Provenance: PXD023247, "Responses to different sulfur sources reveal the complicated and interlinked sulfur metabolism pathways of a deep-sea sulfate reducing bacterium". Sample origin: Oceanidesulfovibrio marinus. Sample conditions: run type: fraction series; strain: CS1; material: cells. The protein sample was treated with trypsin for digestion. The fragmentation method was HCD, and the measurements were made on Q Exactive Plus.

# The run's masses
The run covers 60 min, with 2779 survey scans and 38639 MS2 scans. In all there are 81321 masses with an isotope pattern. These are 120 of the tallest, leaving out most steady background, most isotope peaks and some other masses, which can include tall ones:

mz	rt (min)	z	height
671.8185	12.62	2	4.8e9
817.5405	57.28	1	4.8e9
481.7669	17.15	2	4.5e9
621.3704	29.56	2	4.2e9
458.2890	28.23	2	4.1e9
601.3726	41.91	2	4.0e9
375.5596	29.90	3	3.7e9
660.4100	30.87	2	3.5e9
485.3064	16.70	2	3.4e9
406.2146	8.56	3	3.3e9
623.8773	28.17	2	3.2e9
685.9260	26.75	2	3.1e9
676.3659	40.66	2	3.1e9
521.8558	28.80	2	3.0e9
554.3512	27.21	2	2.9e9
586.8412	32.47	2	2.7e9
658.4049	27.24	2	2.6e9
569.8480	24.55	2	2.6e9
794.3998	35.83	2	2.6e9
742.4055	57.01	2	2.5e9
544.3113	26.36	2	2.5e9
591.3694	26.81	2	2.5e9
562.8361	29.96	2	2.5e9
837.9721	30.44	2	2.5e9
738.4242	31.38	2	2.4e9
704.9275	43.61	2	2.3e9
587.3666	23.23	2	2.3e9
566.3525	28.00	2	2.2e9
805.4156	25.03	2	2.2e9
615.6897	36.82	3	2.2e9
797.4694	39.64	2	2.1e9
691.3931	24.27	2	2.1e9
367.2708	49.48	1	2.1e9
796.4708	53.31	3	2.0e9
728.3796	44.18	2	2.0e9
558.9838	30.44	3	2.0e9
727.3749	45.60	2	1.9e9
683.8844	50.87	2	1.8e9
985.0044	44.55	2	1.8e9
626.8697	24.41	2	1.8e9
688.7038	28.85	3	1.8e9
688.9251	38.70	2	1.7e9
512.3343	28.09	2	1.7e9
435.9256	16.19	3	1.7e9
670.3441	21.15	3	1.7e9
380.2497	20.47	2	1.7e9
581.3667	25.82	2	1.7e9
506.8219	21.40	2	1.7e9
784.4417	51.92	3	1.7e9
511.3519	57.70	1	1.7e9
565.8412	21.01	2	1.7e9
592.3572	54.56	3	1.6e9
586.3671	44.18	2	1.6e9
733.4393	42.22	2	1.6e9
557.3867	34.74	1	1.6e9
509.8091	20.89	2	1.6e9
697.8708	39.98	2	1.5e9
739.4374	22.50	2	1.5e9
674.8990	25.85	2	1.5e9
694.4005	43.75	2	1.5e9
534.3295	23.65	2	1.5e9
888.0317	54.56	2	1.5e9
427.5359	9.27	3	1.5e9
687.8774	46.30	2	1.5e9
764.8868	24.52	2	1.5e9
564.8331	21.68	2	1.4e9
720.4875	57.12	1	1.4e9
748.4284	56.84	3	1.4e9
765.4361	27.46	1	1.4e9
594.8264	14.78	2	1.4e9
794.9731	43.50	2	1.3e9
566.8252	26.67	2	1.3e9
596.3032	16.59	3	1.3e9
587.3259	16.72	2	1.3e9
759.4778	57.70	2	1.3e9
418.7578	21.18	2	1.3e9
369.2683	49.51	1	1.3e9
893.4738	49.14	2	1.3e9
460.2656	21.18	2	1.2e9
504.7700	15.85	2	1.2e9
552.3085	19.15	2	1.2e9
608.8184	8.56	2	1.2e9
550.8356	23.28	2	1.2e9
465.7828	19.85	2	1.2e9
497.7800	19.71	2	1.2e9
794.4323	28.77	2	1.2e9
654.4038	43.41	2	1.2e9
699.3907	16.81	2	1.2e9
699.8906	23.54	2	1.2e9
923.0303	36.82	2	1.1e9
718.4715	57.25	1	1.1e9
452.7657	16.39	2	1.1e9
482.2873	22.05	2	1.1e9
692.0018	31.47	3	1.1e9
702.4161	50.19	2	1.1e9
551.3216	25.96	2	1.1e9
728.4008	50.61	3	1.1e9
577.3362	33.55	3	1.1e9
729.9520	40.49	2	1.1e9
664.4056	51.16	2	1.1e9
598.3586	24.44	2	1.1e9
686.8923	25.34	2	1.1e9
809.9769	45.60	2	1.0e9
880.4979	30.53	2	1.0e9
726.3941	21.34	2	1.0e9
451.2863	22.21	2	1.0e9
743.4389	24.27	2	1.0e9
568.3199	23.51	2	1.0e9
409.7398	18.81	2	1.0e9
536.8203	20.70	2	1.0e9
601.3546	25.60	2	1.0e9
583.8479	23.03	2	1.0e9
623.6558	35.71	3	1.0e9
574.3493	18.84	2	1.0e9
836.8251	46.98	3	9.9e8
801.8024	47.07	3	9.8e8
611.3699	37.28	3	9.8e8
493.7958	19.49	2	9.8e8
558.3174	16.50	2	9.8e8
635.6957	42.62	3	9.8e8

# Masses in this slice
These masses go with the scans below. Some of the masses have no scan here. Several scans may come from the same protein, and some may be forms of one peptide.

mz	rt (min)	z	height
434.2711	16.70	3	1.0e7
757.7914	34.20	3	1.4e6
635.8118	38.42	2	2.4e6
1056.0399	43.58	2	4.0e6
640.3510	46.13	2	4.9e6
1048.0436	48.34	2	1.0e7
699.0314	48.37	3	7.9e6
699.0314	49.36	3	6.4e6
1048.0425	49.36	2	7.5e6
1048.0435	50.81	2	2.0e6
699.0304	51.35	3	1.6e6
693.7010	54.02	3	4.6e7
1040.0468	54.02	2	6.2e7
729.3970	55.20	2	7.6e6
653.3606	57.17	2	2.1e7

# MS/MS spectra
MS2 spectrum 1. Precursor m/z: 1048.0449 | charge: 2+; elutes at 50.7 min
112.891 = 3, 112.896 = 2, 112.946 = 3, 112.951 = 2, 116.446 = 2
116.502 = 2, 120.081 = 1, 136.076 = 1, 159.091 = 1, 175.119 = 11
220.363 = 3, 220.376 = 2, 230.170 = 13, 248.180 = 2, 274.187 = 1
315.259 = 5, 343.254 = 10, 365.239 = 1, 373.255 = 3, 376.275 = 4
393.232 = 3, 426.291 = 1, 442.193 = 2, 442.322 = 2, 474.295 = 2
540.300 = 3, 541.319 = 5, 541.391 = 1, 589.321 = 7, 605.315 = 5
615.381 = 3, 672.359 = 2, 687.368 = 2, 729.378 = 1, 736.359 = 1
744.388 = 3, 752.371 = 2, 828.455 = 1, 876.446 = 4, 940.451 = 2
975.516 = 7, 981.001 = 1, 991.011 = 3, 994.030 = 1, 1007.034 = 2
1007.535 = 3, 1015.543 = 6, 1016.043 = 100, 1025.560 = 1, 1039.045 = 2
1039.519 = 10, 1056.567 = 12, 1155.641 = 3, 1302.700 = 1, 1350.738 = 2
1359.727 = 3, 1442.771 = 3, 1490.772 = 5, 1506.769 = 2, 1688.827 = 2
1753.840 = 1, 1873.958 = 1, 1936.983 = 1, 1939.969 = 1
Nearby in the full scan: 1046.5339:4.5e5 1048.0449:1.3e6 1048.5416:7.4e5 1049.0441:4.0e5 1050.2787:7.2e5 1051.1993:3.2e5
Peptide matches: {"(+229.16)-LMDM(+15.99)GFVPNTEIEVVR": 0.90, "(+229.16)-LM(+15.99)DMGFVPNTEIEVVR": 0.10}
The site of the modification is ambiguous.
Source protein: Ferrous iron transport protein A (E8L03_19560, A0ABX6NLQ5)
Matched peaks under the best match:
- 175.119: y1 +R
- 274.187: y2 +V
- 373.255: y3 +V
- 615.381: y5 +IE
- 1056.567: y9
- 1155.641: y10 +V
- 1302.700: y11 +F
- 1359.727: y12 +G
- 1506.769: y13 +M(+15.99)
- 343.254: b1 +(+229.16)-L
- 474.295: b2 +M
- 589.321: b3 +D
- 736.359: b4 +M(+15.99)
- 940.451: b6 +GF
- 1039.519: b7 +V
- 1442.771: y13-64
- 1688.827: y15-64
- 672.359: b4-64
- 729.378: b5-64
- 876.446: b6-64
- 975.516: b7-64
- 315.259: a1
- 1016.043: prec-64(2+)
- 1039.045: prec-18(2+)
- 442.193: int(PNTE)
- 120.081: immonium F
- 230.170: intact tag
Likely interfering peptide: (+229.16)-YFFGPPASGLPVETQVR [z=2] - b2 540.300, b3 687.368, b4 744.388, y7 828.455, y13 1350.738

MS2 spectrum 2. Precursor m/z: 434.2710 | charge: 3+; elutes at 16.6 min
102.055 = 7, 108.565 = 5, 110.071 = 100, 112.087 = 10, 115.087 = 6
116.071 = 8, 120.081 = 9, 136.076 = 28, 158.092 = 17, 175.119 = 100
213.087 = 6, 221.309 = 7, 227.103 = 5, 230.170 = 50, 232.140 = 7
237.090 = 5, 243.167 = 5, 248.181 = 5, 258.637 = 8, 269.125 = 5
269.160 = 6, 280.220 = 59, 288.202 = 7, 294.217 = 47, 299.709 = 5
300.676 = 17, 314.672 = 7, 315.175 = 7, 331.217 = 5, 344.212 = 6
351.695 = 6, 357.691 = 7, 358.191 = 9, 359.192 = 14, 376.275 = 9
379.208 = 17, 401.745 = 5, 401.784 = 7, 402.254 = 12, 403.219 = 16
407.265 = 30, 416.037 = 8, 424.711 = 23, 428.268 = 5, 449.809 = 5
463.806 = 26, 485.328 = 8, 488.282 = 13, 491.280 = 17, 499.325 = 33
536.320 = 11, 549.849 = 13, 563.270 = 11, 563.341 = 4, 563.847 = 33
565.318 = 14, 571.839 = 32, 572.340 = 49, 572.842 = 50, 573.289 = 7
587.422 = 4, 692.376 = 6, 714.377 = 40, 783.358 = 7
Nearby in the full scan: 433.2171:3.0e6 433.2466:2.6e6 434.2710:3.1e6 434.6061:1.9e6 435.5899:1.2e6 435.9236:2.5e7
Peptide matches: {"(+229.16)-K(+229.16)PELAER": 0.90}
Source protein: Trehalose 6-phosphate synthase (E8L03_05590, A0ABX6NCW7)
Matched peaks:
- 175.119: y1 +R
- 488.282: y4 +LAE
- 714.377: y6 +PE
- 357.691: y6(2+)
- 587.422: b1 +(+229.16)-K(+229.16)
- 294.217: b1(2+)
- 407.265: b3(2+) +PE
- 463.806: b4(2+) +L
- 499.325: b5(2+) +A
- 563.847: b6(2+) +E
- 158.092: y1-17
- 428.268: prec-18(3+)
- 102.055: immonium E
- 112.087: immonium R-17
- 230.170: intact tag

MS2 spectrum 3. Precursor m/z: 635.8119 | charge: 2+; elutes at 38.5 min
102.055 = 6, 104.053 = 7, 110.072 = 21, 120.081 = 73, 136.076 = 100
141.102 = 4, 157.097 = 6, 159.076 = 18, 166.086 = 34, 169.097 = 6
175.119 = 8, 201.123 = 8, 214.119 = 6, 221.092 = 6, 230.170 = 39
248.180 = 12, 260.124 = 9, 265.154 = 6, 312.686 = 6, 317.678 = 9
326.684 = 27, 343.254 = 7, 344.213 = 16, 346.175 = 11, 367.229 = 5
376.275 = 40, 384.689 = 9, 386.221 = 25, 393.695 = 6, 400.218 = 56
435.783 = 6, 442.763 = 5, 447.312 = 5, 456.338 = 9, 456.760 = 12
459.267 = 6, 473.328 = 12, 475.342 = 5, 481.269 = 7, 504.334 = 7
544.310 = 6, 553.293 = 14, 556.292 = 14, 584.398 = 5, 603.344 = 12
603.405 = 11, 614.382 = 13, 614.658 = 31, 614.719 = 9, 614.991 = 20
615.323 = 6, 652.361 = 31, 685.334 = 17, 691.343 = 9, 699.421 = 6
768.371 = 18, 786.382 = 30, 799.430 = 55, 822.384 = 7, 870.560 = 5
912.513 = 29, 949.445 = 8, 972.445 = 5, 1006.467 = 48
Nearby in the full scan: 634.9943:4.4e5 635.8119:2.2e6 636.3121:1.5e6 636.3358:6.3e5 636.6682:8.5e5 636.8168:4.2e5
Peptide matches: {"(+229.16)-NPDETYGVF": 0.99}
Source protein: Trehalose 6-phosphate synthase (E8L03_05590, A0ABX6NCW7)
Matched peaks:
- 166.086: y1 +F
- 265.154: y2 +V
- 344.213: b1 +(+229.16)-N
- 556.292: b3 +PD
- 685.334: b4 +E
- 786.382: b5 +T
- 949.445: b6 +Y
- 1006.467: b7 +G
- 768.371: b5-18
- 102.055: immonium E
- 120.081: immonium F
- 136.076: immonium Y
- 230.170: intact tag

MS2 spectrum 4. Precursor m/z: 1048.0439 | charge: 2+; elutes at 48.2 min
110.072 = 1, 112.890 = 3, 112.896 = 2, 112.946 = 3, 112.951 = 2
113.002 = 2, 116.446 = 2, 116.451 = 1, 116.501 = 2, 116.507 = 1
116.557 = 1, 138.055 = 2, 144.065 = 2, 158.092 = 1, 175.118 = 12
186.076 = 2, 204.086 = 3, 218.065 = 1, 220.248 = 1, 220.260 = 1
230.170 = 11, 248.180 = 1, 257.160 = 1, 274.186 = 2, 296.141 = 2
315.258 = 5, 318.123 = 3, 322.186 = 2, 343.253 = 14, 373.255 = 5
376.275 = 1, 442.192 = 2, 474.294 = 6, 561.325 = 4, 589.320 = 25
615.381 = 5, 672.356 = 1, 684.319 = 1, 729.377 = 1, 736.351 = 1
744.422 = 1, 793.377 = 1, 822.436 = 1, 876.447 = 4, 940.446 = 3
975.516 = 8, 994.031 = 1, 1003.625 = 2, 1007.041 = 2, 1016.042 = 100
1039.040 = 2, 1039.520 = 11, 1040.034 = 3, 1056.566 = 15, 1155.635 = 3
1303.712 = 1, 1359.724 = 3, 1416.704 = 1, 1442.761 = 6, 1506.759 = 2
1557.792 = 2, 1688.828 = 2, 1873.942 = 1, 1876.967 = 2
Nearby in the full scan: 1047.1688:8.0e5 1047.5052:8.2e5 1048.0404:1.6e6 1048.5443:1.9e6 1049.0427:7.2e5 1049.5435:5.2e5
The same precursor as scan 1, but 2 min earlier. Recurring here: scan 1's y1, y2, y3, y5, y9, y10, y12 and y13.
Peptide matches: {"(+229.16)-LMDM(+15.99)GFVPNTEIEVVR": 0.99}
Source protein: Ferrous iron transport protein A (E8L03_19560, A0ABX6NLQ5)
Matched peaks:
- 175.118: y1 +R
- 274.186: y2 +V
- 373.255: y3 +V
- 615.381: y5 +IE
- 744.422: y6 +E
- 1056.566: y9 +PNT
- 1155.635: y10 +V
- 1359.724: y12 +GF
- 1506.759: y13 +M(+15.99)
- 343.253: b1 +(+229.16)-L
- 474.294: b2 +M
- 589.320: b3 +D
- 736.351: b4 +M(+15.99)
- 793.377: b5 +G
- 940.446: b6 +F
- 1039.520: b7 +V
- 158.092: y1-17
- 257.160: y2-17
- 1442.761: y13-64
- 1557.792: y14-64
- 1688.828: y15-64
- 672.356: b4-64
- 729.377: b5-64
- 876.447: b6-64
- 975.516: b7-64
- 1416.704: b11-64
- 315.258: a1
- 561.325: a3
- 1016.042: prec-64(2+)
- 1039.040: prec-18(2+)
- 442.192: int(PNTE)
- 684.319: int(PNTEIE)
- 230.170: intact tag

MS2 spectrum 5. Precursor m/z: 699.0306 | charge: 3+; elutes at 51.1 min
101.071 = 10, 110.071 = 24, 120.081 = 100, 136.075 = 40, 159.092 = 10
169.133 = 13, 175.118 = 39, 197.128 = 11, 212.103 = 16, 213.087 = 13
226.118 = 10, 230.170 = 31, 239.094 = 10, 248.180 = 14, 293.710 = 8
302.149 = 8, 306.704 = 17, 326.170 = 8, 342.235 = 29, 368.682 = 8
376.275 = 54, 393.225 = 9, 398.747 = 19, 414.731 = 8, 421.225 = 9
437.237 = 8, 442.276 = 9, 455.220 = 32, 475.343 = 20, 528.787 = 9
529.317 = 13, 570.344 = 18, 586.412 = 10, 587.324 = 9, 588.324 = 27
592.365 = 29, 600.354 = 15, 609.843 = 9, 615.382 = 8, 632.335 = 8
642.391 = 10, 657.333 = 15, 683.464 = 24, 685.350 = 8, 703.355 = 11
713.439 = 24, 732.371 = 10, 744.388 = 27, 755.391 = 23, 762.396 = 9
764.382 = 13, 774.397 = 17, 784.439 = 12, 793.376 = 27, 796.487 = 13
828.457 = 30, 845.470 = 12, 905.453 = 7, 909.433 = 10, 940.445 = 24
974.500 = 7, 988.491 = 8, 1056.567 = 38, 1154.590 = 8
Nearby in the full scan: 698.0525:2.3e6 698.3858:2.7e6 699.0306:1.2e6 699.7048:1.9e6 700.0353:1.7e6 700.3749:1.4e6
The same neutral mass as scan 4, at another charge, but 3 min later. A modification may sit on another residue here, which would move the fragments between the two sites. Shared peaks include scan 4's b5, b6, y1, y5 and y9.
Peptide matches: {"(+229.16)-LM(+15.99)DMGFVPNTEIEVVR": 0.50, "(+229.16)-LMDM(+15.99)GFVPNTEIEVVR": 0.35}
The site of the modification is ambiguous.
Source protein: Ferrous iron transport protein A (E8L03_19560, A0ABX6NLQ5)
Matched peaks under the best match:
- 175.118: y1 +R
- 615.382: y5
- 845.470: y7 +TE
- 1056.567: y9 +PN
- 528.787: y9(2+)
- 793.376: b5
- 940.445: b6 +F
- 120.081: immonium F
- 230.170: intact tag
Likely interfering peptide: (+229.16)-AEWSAVDAFIQEHGLDPSHVK(+229.16) [z=4] - y1 376.275, y2 475.343, b4 703.355, b5 774.397, y5 796.487, b7 988.491

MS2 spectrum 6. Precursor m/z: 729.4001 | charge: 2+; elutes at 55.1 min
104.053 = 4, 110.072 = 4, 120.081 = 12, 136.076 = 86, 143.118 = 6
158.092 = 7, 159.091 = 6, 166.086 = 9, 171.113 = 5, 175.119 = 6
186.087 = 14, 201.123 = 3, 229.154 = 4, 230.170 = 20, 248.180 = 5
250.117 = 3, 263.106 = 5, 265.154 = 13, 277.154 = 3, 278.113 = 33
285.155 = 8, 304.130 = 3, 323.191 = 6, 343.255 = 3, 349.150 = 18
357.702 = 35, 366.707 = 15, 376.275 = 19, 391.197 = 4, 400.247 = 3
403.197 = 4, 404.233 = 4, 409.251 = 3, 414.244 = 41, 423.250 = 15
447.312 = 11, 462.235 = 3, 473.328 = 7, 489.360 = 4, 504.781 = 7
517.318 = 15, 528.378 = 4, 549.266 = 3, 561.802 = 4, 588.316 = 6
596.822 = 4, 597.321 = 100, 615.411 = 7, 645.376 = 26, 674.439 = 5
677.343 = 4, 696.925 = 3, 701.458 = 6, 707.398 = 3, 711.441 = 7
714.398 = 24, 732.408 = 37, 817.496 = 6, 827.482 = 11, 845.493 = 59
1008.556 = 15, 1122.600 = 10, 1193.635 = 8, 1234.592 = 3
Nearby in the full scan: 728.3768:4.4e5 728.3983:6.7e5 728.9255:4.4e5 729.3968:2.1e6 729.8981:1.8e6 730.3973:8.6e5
Peptide matches: {"(+229.16)-SSIQSLYNAVF": 0.99}
Source protein: Trehalose 6-phosphate synthase (E8L03_05590, A0ABX6NCW7)
Matched peaks:
- 166.086: y1 +F
- 265.154: y2 +V
- 404.233: b2 +(+229.16)-SS
- 517.318: b3 +I
- 645.376: b4 +Q
- 732.408: b5 +S
- 845.493: b6 +L
- 1008.556: b7 +Y
- 1122.600: b8 +N
- 1193.635: b9 +A
- 714.398: b5-18
- 827.482: b6-18
- 817.496: a6
- 285.155: int(NAV)
- 349.150: int(YNA)
- 391.197: int(LYN)
- 462.235: int(LYNA)
- 120.081: immonium F
- 136.076: immonium Y
- 230.170: intact tag

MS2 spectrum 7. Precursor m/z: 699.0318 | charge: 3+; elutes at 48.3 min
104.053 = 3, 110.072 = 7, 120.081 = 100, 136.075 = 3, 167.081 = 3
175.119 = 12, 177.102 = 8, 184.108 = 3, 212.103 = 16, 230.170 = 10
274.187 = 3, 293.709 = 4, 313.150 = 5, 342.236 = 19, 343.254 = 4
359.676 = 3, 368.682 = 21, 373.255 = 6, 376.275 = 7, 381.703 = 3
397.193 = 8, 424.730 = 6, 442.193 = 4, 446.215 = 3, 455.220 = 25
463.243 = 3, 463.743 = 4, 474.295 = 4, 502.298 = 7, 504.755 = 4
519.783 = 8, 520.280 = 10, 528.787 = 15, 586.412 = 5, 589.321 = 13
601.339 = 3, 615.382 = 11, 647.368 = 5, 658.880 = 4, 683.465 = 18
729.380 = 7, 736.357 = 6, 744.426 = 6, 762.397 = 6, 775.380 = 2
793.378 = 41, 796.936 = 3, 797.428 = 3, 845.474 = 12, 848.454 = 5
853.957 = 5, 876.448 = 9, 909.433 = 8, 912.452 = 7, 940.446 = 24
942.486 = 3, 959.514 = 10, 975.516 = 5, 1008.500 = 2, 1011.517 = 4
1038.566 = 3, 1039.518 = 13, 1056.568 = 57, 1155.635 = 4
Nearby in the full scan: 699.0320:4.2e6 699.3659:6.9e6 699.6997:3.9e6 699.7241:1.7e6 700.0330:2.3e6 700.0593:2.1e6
Same neutral mass as scan 4, in a different charge state and at about the same time. The peaks in common include that scan's b7, y1, y2, y3, y5, y6, y9 and y10.
Peptide matches: {"(+229.16)-LMDM(+15.99)GFVPNTEIEVVR": 0.99}
Source protein: Ferrous iron transport protein A (E8L03_19560, A0ABX6NLQ5)
Matched peaks:
- 175.119: y1 +R
- 274.187: y2 +V
- 373.255: y3 +V
- 502.298: y4 +E
- 615.382: y5 +I
- 744.426: y6 +E
- 845.474: y7 +T
- 959.514: y8 +N
- 1056.568: y9 +P
- 528.787: y9(2+)
- 1155.635: y10 +V
- 343.254: b1 +(+229.16)-L
- 474.295: b2 +M
- 589.321: b3 +D
- 736.357: b4 +M(+15.99)
- 793.378: b5 +G
- 940.446: b6 +F
- 1039.518: b7 +V
- 942.486: y8-17
- 1038.566: y9-18
- 519.783: y9-18(2+)
- 729.380: b5-64
- 876.448: b6-64
- 975.516: b7-64
- 912.452: a6
- 1011.517: a7
- 184.108: int(PN-28)
- 212.103: int(PN)
- 313.150: int(PNT)
- 442.193: int(PNTE)
- 104.053: immonium M
- 120.081: immonium F
- 230.170: intact tag
- 520.280: y9-18(2+)+i

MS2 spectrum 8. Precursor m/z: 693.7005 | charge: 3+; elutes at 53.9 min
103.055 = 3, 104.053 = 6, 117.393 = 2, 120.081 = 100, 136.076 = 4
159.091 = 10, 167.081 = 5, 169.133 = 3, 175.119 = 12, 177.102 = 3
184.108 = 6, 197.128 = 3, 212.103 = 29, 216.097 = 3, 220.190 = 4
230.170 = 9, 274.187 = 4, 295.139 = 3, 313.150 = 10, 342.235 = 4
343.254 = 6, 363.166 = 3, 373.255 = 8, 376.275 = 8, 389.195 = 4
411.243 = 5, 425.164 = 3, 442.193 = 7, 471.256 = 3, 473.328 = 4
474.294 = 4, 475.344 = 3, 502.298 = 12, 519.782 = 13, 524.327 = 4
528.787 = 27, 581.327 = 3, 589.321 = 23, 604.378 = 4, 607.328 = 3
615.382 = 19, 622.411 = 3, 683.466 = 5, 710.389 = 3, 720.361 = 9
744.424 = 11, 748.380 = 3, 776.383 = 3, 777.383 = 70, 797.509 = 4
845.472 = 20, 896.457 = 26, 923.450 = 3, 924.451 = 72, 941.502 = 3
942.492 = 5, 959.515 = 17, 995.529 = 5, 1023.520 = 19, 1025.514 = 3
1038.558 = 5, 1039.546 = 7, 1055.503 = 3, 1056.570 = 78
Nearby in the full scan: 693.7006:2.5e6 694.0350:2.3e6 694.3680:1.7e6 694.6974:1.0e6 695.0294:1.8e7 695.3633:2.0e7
Against scan 4, this peptide measures about 15.99 Da lighter. Recurring here: that scan's b2, b3, y1, y2, y3, y5, y6 and y9. Shifted by that mass: that scan's b4 to 720.361, b5 to 777.383, b6 to 924.451, b7 to 1023.520.
Peptide matches: {"(+229.16)-LMDMGFVPNTEIEVVR": 0.99}
Source protein: Ferrous iron transport protein A (E8L03_19560, A0ABX6NLQ5)
Matched peaks:
- 175.119: y1 +R
- 274.187: y2 +V
- 373.255: y3 +V
- 502.298: y4 +E
- 615.382: y5 +I
- 744.424: y6 +E
- 845.472: y7 +T
- 959.515: y8 +N
- 1056.570: y9 +P
- 528.787: y9(2+)
- 343.254: b1 +(+229.16)-L
- 474.294: b2 +M
- 589.321: b3 +D
- 720.361: b4 +M
- 777.383: b5 +G
- 924.451: b6 +F
- 1023.520: b7 +V
- 941.502: y8-18
- 942.492: y8-17
- 471.256: y8-18(2+)
- 1038.558: y9-18
- 1039.546: y9-17
- 519.782: y9-18(2+)
- 896.457: a6
- 995.529: a7
- 169.133: int(VP-28)
- 184.108: int(PN-28)
- 197.128: int(VP)
- 212.103: int(PN)
- 216.097: int(NT)
- 295.139: int(PNT-18)
- 313.150: int(PNT)
- 442.193: int(PNTE)
- 104.053: immonium M
- 120.081: immonium F
- 230.170: intact tag

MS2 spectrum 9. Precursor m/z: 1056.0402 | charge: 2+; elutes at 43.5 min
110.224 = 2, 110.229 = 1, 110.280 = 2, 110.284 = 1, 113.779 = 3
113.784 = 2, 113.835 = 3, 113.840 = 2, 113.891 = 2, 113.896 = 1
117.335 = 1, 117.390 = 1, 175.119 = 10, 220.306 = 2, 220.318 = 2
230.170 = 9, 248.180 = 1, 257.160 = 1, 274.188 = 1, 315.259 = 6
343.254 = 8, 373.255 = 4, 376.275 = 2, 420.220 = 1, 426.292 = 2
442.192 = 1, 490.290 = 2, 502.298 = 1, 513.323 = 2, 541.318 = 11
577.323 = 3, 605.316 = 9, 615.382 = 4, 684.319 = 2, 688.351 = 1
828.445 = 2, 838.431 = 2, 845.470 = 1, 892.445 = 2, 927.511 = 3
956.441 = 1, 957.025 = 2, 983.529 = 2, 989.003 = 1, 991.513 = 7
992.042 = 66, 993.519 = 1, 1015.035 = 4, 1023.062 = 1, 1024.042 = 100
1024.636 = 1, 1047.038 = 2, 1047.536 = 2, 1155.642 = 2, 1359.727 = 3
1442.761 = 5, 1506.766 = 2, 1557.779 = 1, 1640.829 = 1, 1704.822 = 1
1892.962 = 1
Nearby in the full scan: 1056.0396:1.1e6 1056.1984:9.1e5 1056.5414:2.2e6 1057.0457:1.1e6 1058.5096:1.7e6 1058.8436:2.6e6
Relative to scan 1, the neutral mass is about 15.99 Da heavier. Recurring here: scan 1's b1, y1, y2, y3, y5, y10, y12 and y13. Shifted by that mass: that scan's b2 to 490.290, b3 to 605.316, b6 to 956.441.
Peptide matches: {"(+229.16)-LM(+15.99)DM(+15.99)GFVPNTEIEVVR": 0.99}
Source protein: Ferrous iron transport protein A (E8L03_19560, A0ABX6NLQ5)
Matched peaks:
- 175.119: y1 +R
- 274.188: y2 +V
- 373.255: y3 +V
- 502.298: y4 +E
- 615.382: y5 +I
- 845.470: y7 +TE
- 1155.642: y10 +VPN
- 1359.727: y12 +GF
- 1506.766: y13 +M(+15.99)
- 343.254: b1 +(+229.16)-L
- 490.290: b2 +M(+15.99)
- 605.316: b3 +D
- 956.441: b6 +M(+15.99)GF
- 257.160: y2-17
- 828.445: y7-17
- 1442.761: y13-64
- 1704.822: y15-64
- 426.292: b2-64
- 541.318: b3-64
- 688.351: b4-64
- 892.445: b6-64
- 991.513: b7-64
- 315.259: a1
- 577.323: a3
- 1024.042: prec-64(2+)
- 1047.038: prec-18(2+)
- 442.192: int(PNTE)
- 684.319: int(PNTEIE)
- 230.170: intact tag
- 1047.536: prec-18(2+)+i

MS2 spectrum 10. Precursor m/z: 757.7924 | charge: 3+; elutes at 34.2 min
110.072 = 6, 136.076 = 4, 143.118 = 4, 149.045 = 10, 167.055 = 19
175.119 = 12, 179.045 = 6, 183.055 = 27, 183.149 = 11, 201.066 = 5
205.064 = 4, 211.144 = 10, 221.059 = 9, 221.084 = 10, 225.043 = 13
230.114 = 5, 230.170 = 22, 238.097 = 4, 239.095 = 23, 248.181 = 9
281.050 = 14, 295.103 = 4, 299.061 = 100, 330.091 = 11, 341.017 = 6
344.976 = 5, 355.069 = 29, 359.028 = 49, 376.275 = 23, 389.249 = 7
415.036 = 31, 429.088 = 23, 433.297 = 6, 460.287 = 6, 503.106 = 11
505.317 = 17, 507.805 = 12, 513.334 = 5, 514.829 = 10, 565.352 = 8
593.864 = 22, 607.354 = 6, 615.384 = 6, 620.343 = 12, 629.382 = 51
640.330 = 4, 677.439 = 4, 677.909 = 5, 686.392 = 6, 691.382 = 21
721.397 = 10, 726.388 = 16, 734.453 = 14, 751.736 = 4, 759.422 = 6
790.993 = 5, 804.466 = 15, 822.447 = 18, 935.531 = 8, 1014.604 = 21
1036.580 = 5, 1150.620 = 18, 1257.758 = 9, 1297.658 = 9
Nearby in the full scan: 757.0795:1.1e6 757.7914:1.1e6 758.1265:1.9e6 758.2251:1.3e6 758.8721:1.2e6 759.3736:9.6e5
Peptide matches: {"(+229.16)-K(+229.16)LAQETGAPILADEK(+229.16)": 0.99}
Source protein: MBL fold metallo-hydrolase (E8L03_16540, A0ABX6NL28)
Matched peaks:
- 376.275: y1 +K(+229.16)
- 505.317: y2 +E
- 620.343: y3 +D
- 691.382: y4 +A
- 804.466: y5 +L
- 1014.604: y7 +PI
- 507.805: y7(2+)
- 514.829: b5(2+)
- 565.352: b6(2+) +T
- 593.864: b7(2+) +G
- 1257.758: b8 +A
- 629.382: b8(2+)
- 677.909: b9(2+) +P
- 734.453: b10(2+) +I
- 790.993: b11(2+) +L
- 230.114: int(TGA)
- 230.170: intact tag

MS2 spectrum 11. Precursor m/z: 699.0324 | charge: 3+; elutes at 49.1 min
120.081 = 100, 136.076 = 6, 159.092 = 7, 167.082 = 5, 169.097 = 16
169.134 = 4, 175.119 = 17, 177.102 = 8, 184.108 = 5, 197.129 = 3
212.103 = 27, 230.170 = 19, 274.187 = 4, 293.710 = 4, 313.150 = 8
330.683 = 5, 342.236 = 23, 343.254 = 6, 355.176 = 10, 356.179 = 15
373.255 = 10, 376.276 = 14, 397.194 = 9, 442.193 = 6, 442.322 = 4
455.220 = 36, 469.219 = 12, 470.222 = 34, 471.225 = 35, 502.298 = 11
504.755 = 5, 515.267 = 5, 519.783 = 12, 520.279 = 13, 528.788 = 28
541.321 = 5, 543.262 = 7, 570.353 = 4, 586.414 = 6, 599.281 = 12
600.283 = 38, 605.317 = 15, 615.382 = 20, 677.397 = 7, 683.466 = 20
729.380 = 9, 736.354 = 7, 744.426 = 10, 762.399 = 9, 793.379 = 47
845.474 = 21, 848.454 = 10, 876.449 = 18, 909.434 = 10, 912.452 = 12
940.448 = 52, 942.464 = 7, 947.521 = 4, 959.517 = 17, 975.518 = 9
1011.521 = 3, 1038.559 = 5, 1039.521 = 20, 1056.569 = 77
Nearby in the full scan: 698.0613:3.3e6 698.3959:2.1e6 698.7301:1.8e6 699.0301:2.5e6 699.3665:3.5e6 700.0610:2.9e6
The same neutral mass as scan 1, at another charge, but 2 min earlier. A modification may sit on another residue here, which would move the fragments between the two sites. The peaks in common include scan 1's b4, b6, b7, y1, y2, y3, y5 and y9.
Peptide matches: {"(+229.16)-LM(+15.99)DMGFVPNTEIEVVR": 0.99}
Source protein: Ferrous iron transport protein A (E8L03_19560, A0ABX6NLQ5)
Matched peaks:
- 175.119: y1 +R
- 274.187: y2 +V
- 373.255: y3 +V
- 502.298: y4 +E
- 615.382: y5 +I
- 744.426: y6 +E
- 845.474: y7 +T
- 959.517: y8 +N
- 1056.569: y9 +P
- 528.788: y9(2+)
- 343.254: b1 +(+229.16)-L
- 605.317: b3 +M(+15.99)D
- 736.354: b4 +M
- 793.379: b5 +G
- 940.448: b6 +F
- 1039.521: b7 +V
- 1038.559: y9-18
- 519.783: y9-18(2+)
- 520.279: y9-17(2+)
- 541.321: b3-64
- 729.380: b5-64
- 876.449: b6-64
- 975.518: b7-64
- 912.452: a6
- 1011.521: a7
- 169.134: int(VP-28)
- 184.108: int(PN-28)
- 197.129: int(VP)
- 212.103: int(PN)
- 313.150: int(PNT)
- 442.193: int(PNTE)
- 120.081: immonium F
- 230.170: intact tag

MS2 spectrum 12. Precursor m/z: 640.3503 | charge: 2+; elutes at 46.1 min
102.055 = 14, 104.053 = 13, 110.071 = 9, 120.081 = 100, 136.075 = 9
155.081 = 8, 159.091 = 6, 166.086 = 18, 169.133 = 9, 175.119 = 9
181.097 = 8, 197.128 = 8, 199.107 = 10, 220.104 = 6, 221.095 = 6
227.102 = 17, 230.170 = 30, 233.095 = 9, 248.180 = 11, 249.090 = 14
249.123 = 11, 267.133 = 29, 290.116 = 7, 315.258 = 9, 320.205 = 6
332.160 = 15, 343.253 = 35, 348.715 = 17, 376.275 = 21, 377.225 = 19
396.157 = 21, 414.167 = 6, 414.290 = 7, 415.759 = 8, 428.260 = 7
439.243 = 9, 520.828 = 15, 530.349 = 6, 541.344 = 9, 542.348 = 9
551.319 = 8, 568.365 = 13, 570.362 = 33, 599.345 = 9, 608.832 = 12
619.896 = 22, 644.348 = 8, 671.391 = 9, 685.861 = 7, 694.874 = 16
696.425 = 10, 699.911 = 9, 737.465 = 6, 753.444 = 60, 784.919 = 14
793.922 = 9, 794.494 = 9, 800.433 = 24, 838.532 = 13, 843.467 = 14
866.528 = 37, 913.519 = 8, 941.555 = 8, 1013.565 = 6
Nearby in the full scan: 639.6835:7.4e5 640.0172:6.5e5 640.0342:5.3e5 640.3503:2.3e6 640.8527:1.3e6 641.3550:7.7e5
Peptide matches: {"(+229.16)-LPQAGGLM(+15.99)TF": 0.99}
Source protein: Glutamate synthase (E8L03_09960, A0ABX6NKZ9)
Matched peaks:
- 166.086: y1 +F
- 267.133: y2 +T
- 414.167: y3 +M(+15.99)
- 343.253: b1 +(+229.16)-L
- 568.365: b3 +PQ
- 696.425: b5 +AG
- 753.444: b6 +G
- 866.528: b7 +L
- 1013.565: b8 +M(+15.99)
- 249.123: y2-18
- 396.157: y3-18
- 315.258: a1
- 838.532: a7
- 104.053: immonium M
- 120.081: immonium F
- 230.170: intact tag

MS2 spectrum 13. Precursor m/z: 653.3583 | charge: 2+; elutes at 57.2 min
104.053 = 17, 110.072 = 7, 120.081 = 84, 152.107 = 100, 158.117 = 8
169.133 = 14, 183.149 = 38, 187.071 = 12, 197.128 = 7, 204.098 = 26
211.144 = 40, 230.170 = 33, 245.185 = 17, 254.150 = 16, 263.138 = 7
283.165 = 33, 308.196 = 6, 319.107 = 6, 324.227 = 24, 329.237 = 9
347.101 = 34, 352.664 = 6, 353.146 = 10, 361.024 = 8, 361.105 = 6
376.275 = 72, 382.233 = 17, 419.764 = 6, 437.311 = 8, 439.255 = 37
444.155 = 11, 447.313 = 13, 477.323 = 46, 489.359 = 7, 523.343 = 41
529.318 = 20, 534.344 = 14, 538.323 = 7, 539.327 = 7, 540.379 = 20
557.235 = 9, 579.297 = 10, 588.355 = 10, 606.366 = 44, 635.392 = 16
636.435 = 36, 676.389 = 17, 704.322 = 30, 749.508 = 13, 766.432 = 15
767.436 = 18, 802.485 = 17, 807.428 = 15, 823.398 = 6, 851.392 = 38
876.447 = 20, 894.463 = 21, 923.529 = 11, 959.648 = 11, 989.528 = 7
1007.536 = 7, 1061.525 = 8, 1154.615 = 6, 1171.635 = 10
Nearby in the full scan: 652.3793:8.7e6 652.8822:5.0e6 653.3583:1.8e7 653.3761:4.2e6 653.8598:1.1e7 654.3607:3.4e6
Peptide matches: {"(+229.16)-NAC(+57.02)EFPILL": 0.35}
Source protein: Trehalose 6-phosphate synthase (E8L03_05590, A0ABX6NCW7), if the peptide is right
Matched peaks:
- 245.185: y2 +LL
- 704.322: b4
- 851.392: b5 +F
- 1061.525: b7 +PI
- 437.311: y4-18
- 823.398: a5
- 120.081: immonium F
- 230.170: intact tag

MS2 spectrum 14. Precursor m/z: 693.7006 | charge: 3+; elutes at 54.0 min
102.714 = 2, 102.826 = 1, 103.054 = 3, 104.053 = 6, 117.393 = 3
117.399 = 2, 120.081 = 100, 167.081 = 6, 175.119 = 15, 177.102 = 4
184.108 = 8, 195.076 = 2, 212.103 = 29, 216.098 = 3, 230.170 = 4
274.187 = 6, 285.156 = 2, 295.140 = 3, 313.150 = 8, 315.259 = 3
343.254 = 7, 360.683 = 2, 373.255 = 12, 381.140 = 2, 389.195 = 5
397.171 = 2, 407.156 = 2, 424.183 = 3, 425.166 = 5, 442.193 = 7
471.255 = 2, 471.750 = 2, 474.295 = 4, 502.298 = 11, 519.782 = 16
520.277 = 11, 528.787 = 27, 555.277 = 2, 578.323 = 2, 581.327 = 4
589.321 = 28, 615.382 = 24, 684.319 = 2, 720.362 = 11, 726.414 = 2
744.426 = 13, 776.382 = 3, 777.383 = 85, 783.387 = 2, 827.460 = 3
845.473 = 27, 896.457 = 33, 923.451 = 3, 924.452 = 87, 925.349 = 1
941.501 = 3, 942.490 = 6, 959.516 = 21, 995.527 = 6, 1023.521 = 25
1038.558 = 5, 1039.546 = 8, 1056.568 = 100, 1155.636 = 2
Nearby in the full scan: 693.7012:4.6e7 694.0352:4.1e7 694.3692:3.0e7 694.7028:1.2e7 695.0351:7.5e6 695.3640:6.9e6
Same precursor as scan 8 and at about the same time. The peaks in common include that scan's y3, y4, y5, y6, y7, y8, y9 and y9(2+).
Peptide matches: {"(+229.16)-LMDMGFVPNTEIEVVR": 0.99}
Source protein: Ferrous iron transport protein A (E8L03_19560, A0ABX6NLQ5)
Matched peaks:
- 175.119: y1 +R
- 274.187: y2 +V
- 373.255: y3 +V
- 502.298: y4 +E
- 615.382: y5 +I
- 744.426: y6 +E
- 845.473: y7 +T
- 959.516: y8 +N
- 1056.568: y9 +P
- 528.787: y9(2+)
- 1155.636: y10 +V
- 578.323: y10(2+)
- 343.254: b1 +(+229.16)-L
- 474.295: b2 +M
- 589.321: b3 +D
- 720.362: b4 +M
- 777.383: b5 +G
- 924.452: b6 +F
- 1023.521: b7 +V
- 726.414: y6-18
- 827.460: y7-18
- 941.501: y8-18
- 942.490: y8-17
- 471.255: y8-18(2+)
- 471.750: y8-17(2+)
- 1038.558: y9-18
- 1039.546: y9-17
- 519.782: y9-18(2+)
- 520.277: y9-17(2+)
- 315.259: a1
- 896.457: a6
- 995.527: a7
- 184.108: int(PN-28)
- 212.103: int(PN)
- 216.098: int(NT)
- 295.140: int(PNT-18)
- 313.150: int(PNT)
- 442.193: int(PNTE)
- 555.277: int(PNTEI)
- 684.319: int(PNTEIE)
- 104.053: immonium M
- 120.081: immonium F
- 230.170: intact tag

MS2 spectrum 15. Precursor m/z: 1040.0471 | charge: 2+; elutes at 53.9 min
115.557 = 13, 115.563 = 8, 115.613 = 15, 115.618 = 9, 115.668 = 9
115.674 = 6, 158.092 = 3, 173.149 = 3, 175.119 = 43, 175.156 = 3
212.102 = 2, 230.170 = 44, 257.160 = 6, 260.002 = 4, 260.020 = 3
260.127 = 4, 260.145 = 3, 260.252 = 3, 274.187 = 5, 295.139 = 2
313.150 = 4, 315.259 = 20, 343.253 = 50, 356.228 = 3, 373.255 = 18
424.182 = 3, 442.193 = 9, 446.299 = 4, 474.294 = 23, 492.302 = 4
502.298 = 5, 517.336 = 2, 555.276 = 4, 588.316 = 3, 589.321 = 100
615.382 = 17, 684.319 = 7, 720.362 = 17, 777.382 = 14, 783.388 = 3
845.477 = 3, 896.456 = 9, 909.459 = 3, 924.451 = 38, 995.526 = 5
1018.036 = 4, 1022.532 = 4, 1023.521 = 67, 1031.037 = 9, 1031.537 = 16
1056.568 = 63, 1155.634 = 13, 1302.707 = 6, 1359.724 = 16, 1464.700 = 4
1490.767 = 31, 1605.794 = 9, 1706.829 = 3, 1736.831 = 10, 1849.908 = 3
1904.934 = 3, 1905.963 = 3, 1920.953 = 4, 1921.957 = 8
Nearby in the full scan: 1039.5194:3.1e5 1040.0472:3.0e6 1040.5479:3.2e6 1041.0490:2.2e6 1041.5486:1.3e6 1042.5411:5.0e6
Same neutral mass as scan 8, in a different charge state and at about the same time. The peaks in common include scan 8's b7, y1, y2, y3, y4, y5, y7 and y9.
Peptide matches: {"(+229.16)-LMDMGFVPNTEIEVVR": 0.99}
Source protein: Ferrous iron transport protein A (E8L03_19560, A0ABX6NLQ5)
Matched peaks:
- 175.119: y1 +R
- 274.187: y2 +V
- 373.255: y3 +V
- 502.298: y4 +E
- 615.382: y5 +I
- 845.477: y7 +TE
- 1056.568: y9 +PN
- 1155.634: y10 +V
- 1302.707: y11 +F
- 1359.724: y12 +G
- 1490.767: y13 +M
- 1605.794: y14 +D
- 1736.831: y15 +M
- 343.253: b1 +(+229.16)-L
- 474.294: b2 +M
- 589.321: b3 +D
- 720.362: b4 +M
- 777.382: b5 +G
- 924.451: b6 +F
- 1023.521: b7 +V
- 1464.700: b11
- 1706.829: b13 +IE
- 158.092: y1-17
- 257.160: y2-17
- 356.228: y3-17
- 315.259: a1
- 446.299: a2
- 896.456: a6
- 995.526: a7
- 1031.037: prec-18(2+)
- 1031.537: prec-17(2+)
- 212.102: int(PN)
- 295.139: int(PNT-18)
- 313.150: int(PNT)
- 442.193: int(PNTE)
- 555.276: int(PNTEI)
- 684.319: int(PNTEIE)
- 230.170: intact tag

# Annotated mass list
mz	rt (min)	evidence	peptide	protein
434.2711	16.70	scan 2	(+229.16)-K(+229.16)PELAER	Trehalose 6-phosphate synthase (A0ABX6NCW7)
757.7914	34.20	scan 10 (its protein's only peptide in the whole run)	(+229.16)-K(+229.16)LAQETGAPILADEK(+229.16)	MBL fold metallo-hydrolase (A0ABX6NL28) (rests on one peptide)
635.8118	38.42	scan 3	(+229.16)-NPDETYGVF	Trehalose 6-phosphate synthase (A0ABX6NCW7)
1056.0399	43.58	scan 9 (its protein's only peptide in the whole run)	(+229.16)-LM(+15.99)DM(+15.99)GFVPNTEIEVVR	Ferrous iron transport protein A (A0ABX6NLQ5) (rests on one peptide)
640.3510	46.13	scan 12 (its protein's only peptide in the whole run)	(+229.16)-LPQAGGLM(+15.99)TF	Glutamate synthase (A0ABX6NKZ9) (rests on one peptide)
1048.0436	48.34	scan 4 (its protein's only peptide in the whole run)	(+229.16)-LMDM(+15.99)GFVPNTEIEVVR	Ferrous iron transport protein A (A0ABX6NLQ5) (rests on one peptide)
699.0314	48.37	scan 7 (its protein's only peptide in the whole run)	(+229.16)-LMDM(+15.99)GFVPNTEIEVVR	Ferrous iron transport protein A (A0ABX6NLQ5) (rests on one peptide)
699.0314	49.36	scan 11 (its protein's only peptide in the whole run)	(+229.16)-LM(+15.99)DMGFVPNTEIEVVR	Ferrous iron transport protein A (A0ABX6NLQ5) (rests on one peptide)
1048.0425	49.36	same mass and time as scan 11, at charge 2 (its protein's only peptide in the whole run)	(+229.16)-LM(+15.99)DMGFVPNTEIEVVR	Ferrous iron transport protein A (A0ABX6NLQ5) (rests on one peptide)
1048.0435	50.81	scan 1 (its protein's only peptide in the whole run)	(+229.16)-LMDM(+15.99)GFVPNTEIEVVR (site uncertain)	Ferrous iron transport protein A (A0ABX6NLQ5) (rests on one peptide)
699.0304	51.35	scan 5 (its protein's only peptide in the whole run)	(+229.16)-LM(+15.99)DMGFVPNTEIEVVR (site uncertain)	Ferrous iron transport protein A (A0ABX6NLQ5) (rests on one peptide)
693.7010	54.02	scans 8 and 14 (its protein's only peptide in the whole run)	(+229.16)-LMDMGFVPNTEIEVVR	Ferrous iron transport protein A (A0ABX6NLQ5) (rests on one peptide)
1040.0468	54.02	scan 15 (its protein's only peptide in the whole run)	(+229.16)-LMDMGFVPNTEIEVVR	Ferrous iron transport protein A (A0ABX6NLQ5) (rests on one peptide)
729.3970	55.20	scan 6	(+229.16)-SSIQSLYNAVF	Trehalose 6-phosphate synthase (A0ABX6NCW7)
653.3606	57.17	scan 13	(+229.16)-NAC(+57.02)EFPILL (only a guess)	Trehalose 6-phosphate synthase (A0ABX6NCW7), if the peptide is right

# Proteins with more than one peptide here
- Scans 2, 3 and 6: 3 peptides of Trehalose 6-phosphate synthase (E8L03_05590, A0ABX6NCW7). These scans cover residues 152-162, 365-373 and 377-383 of its 408 residues. Scan 13 may belong here too.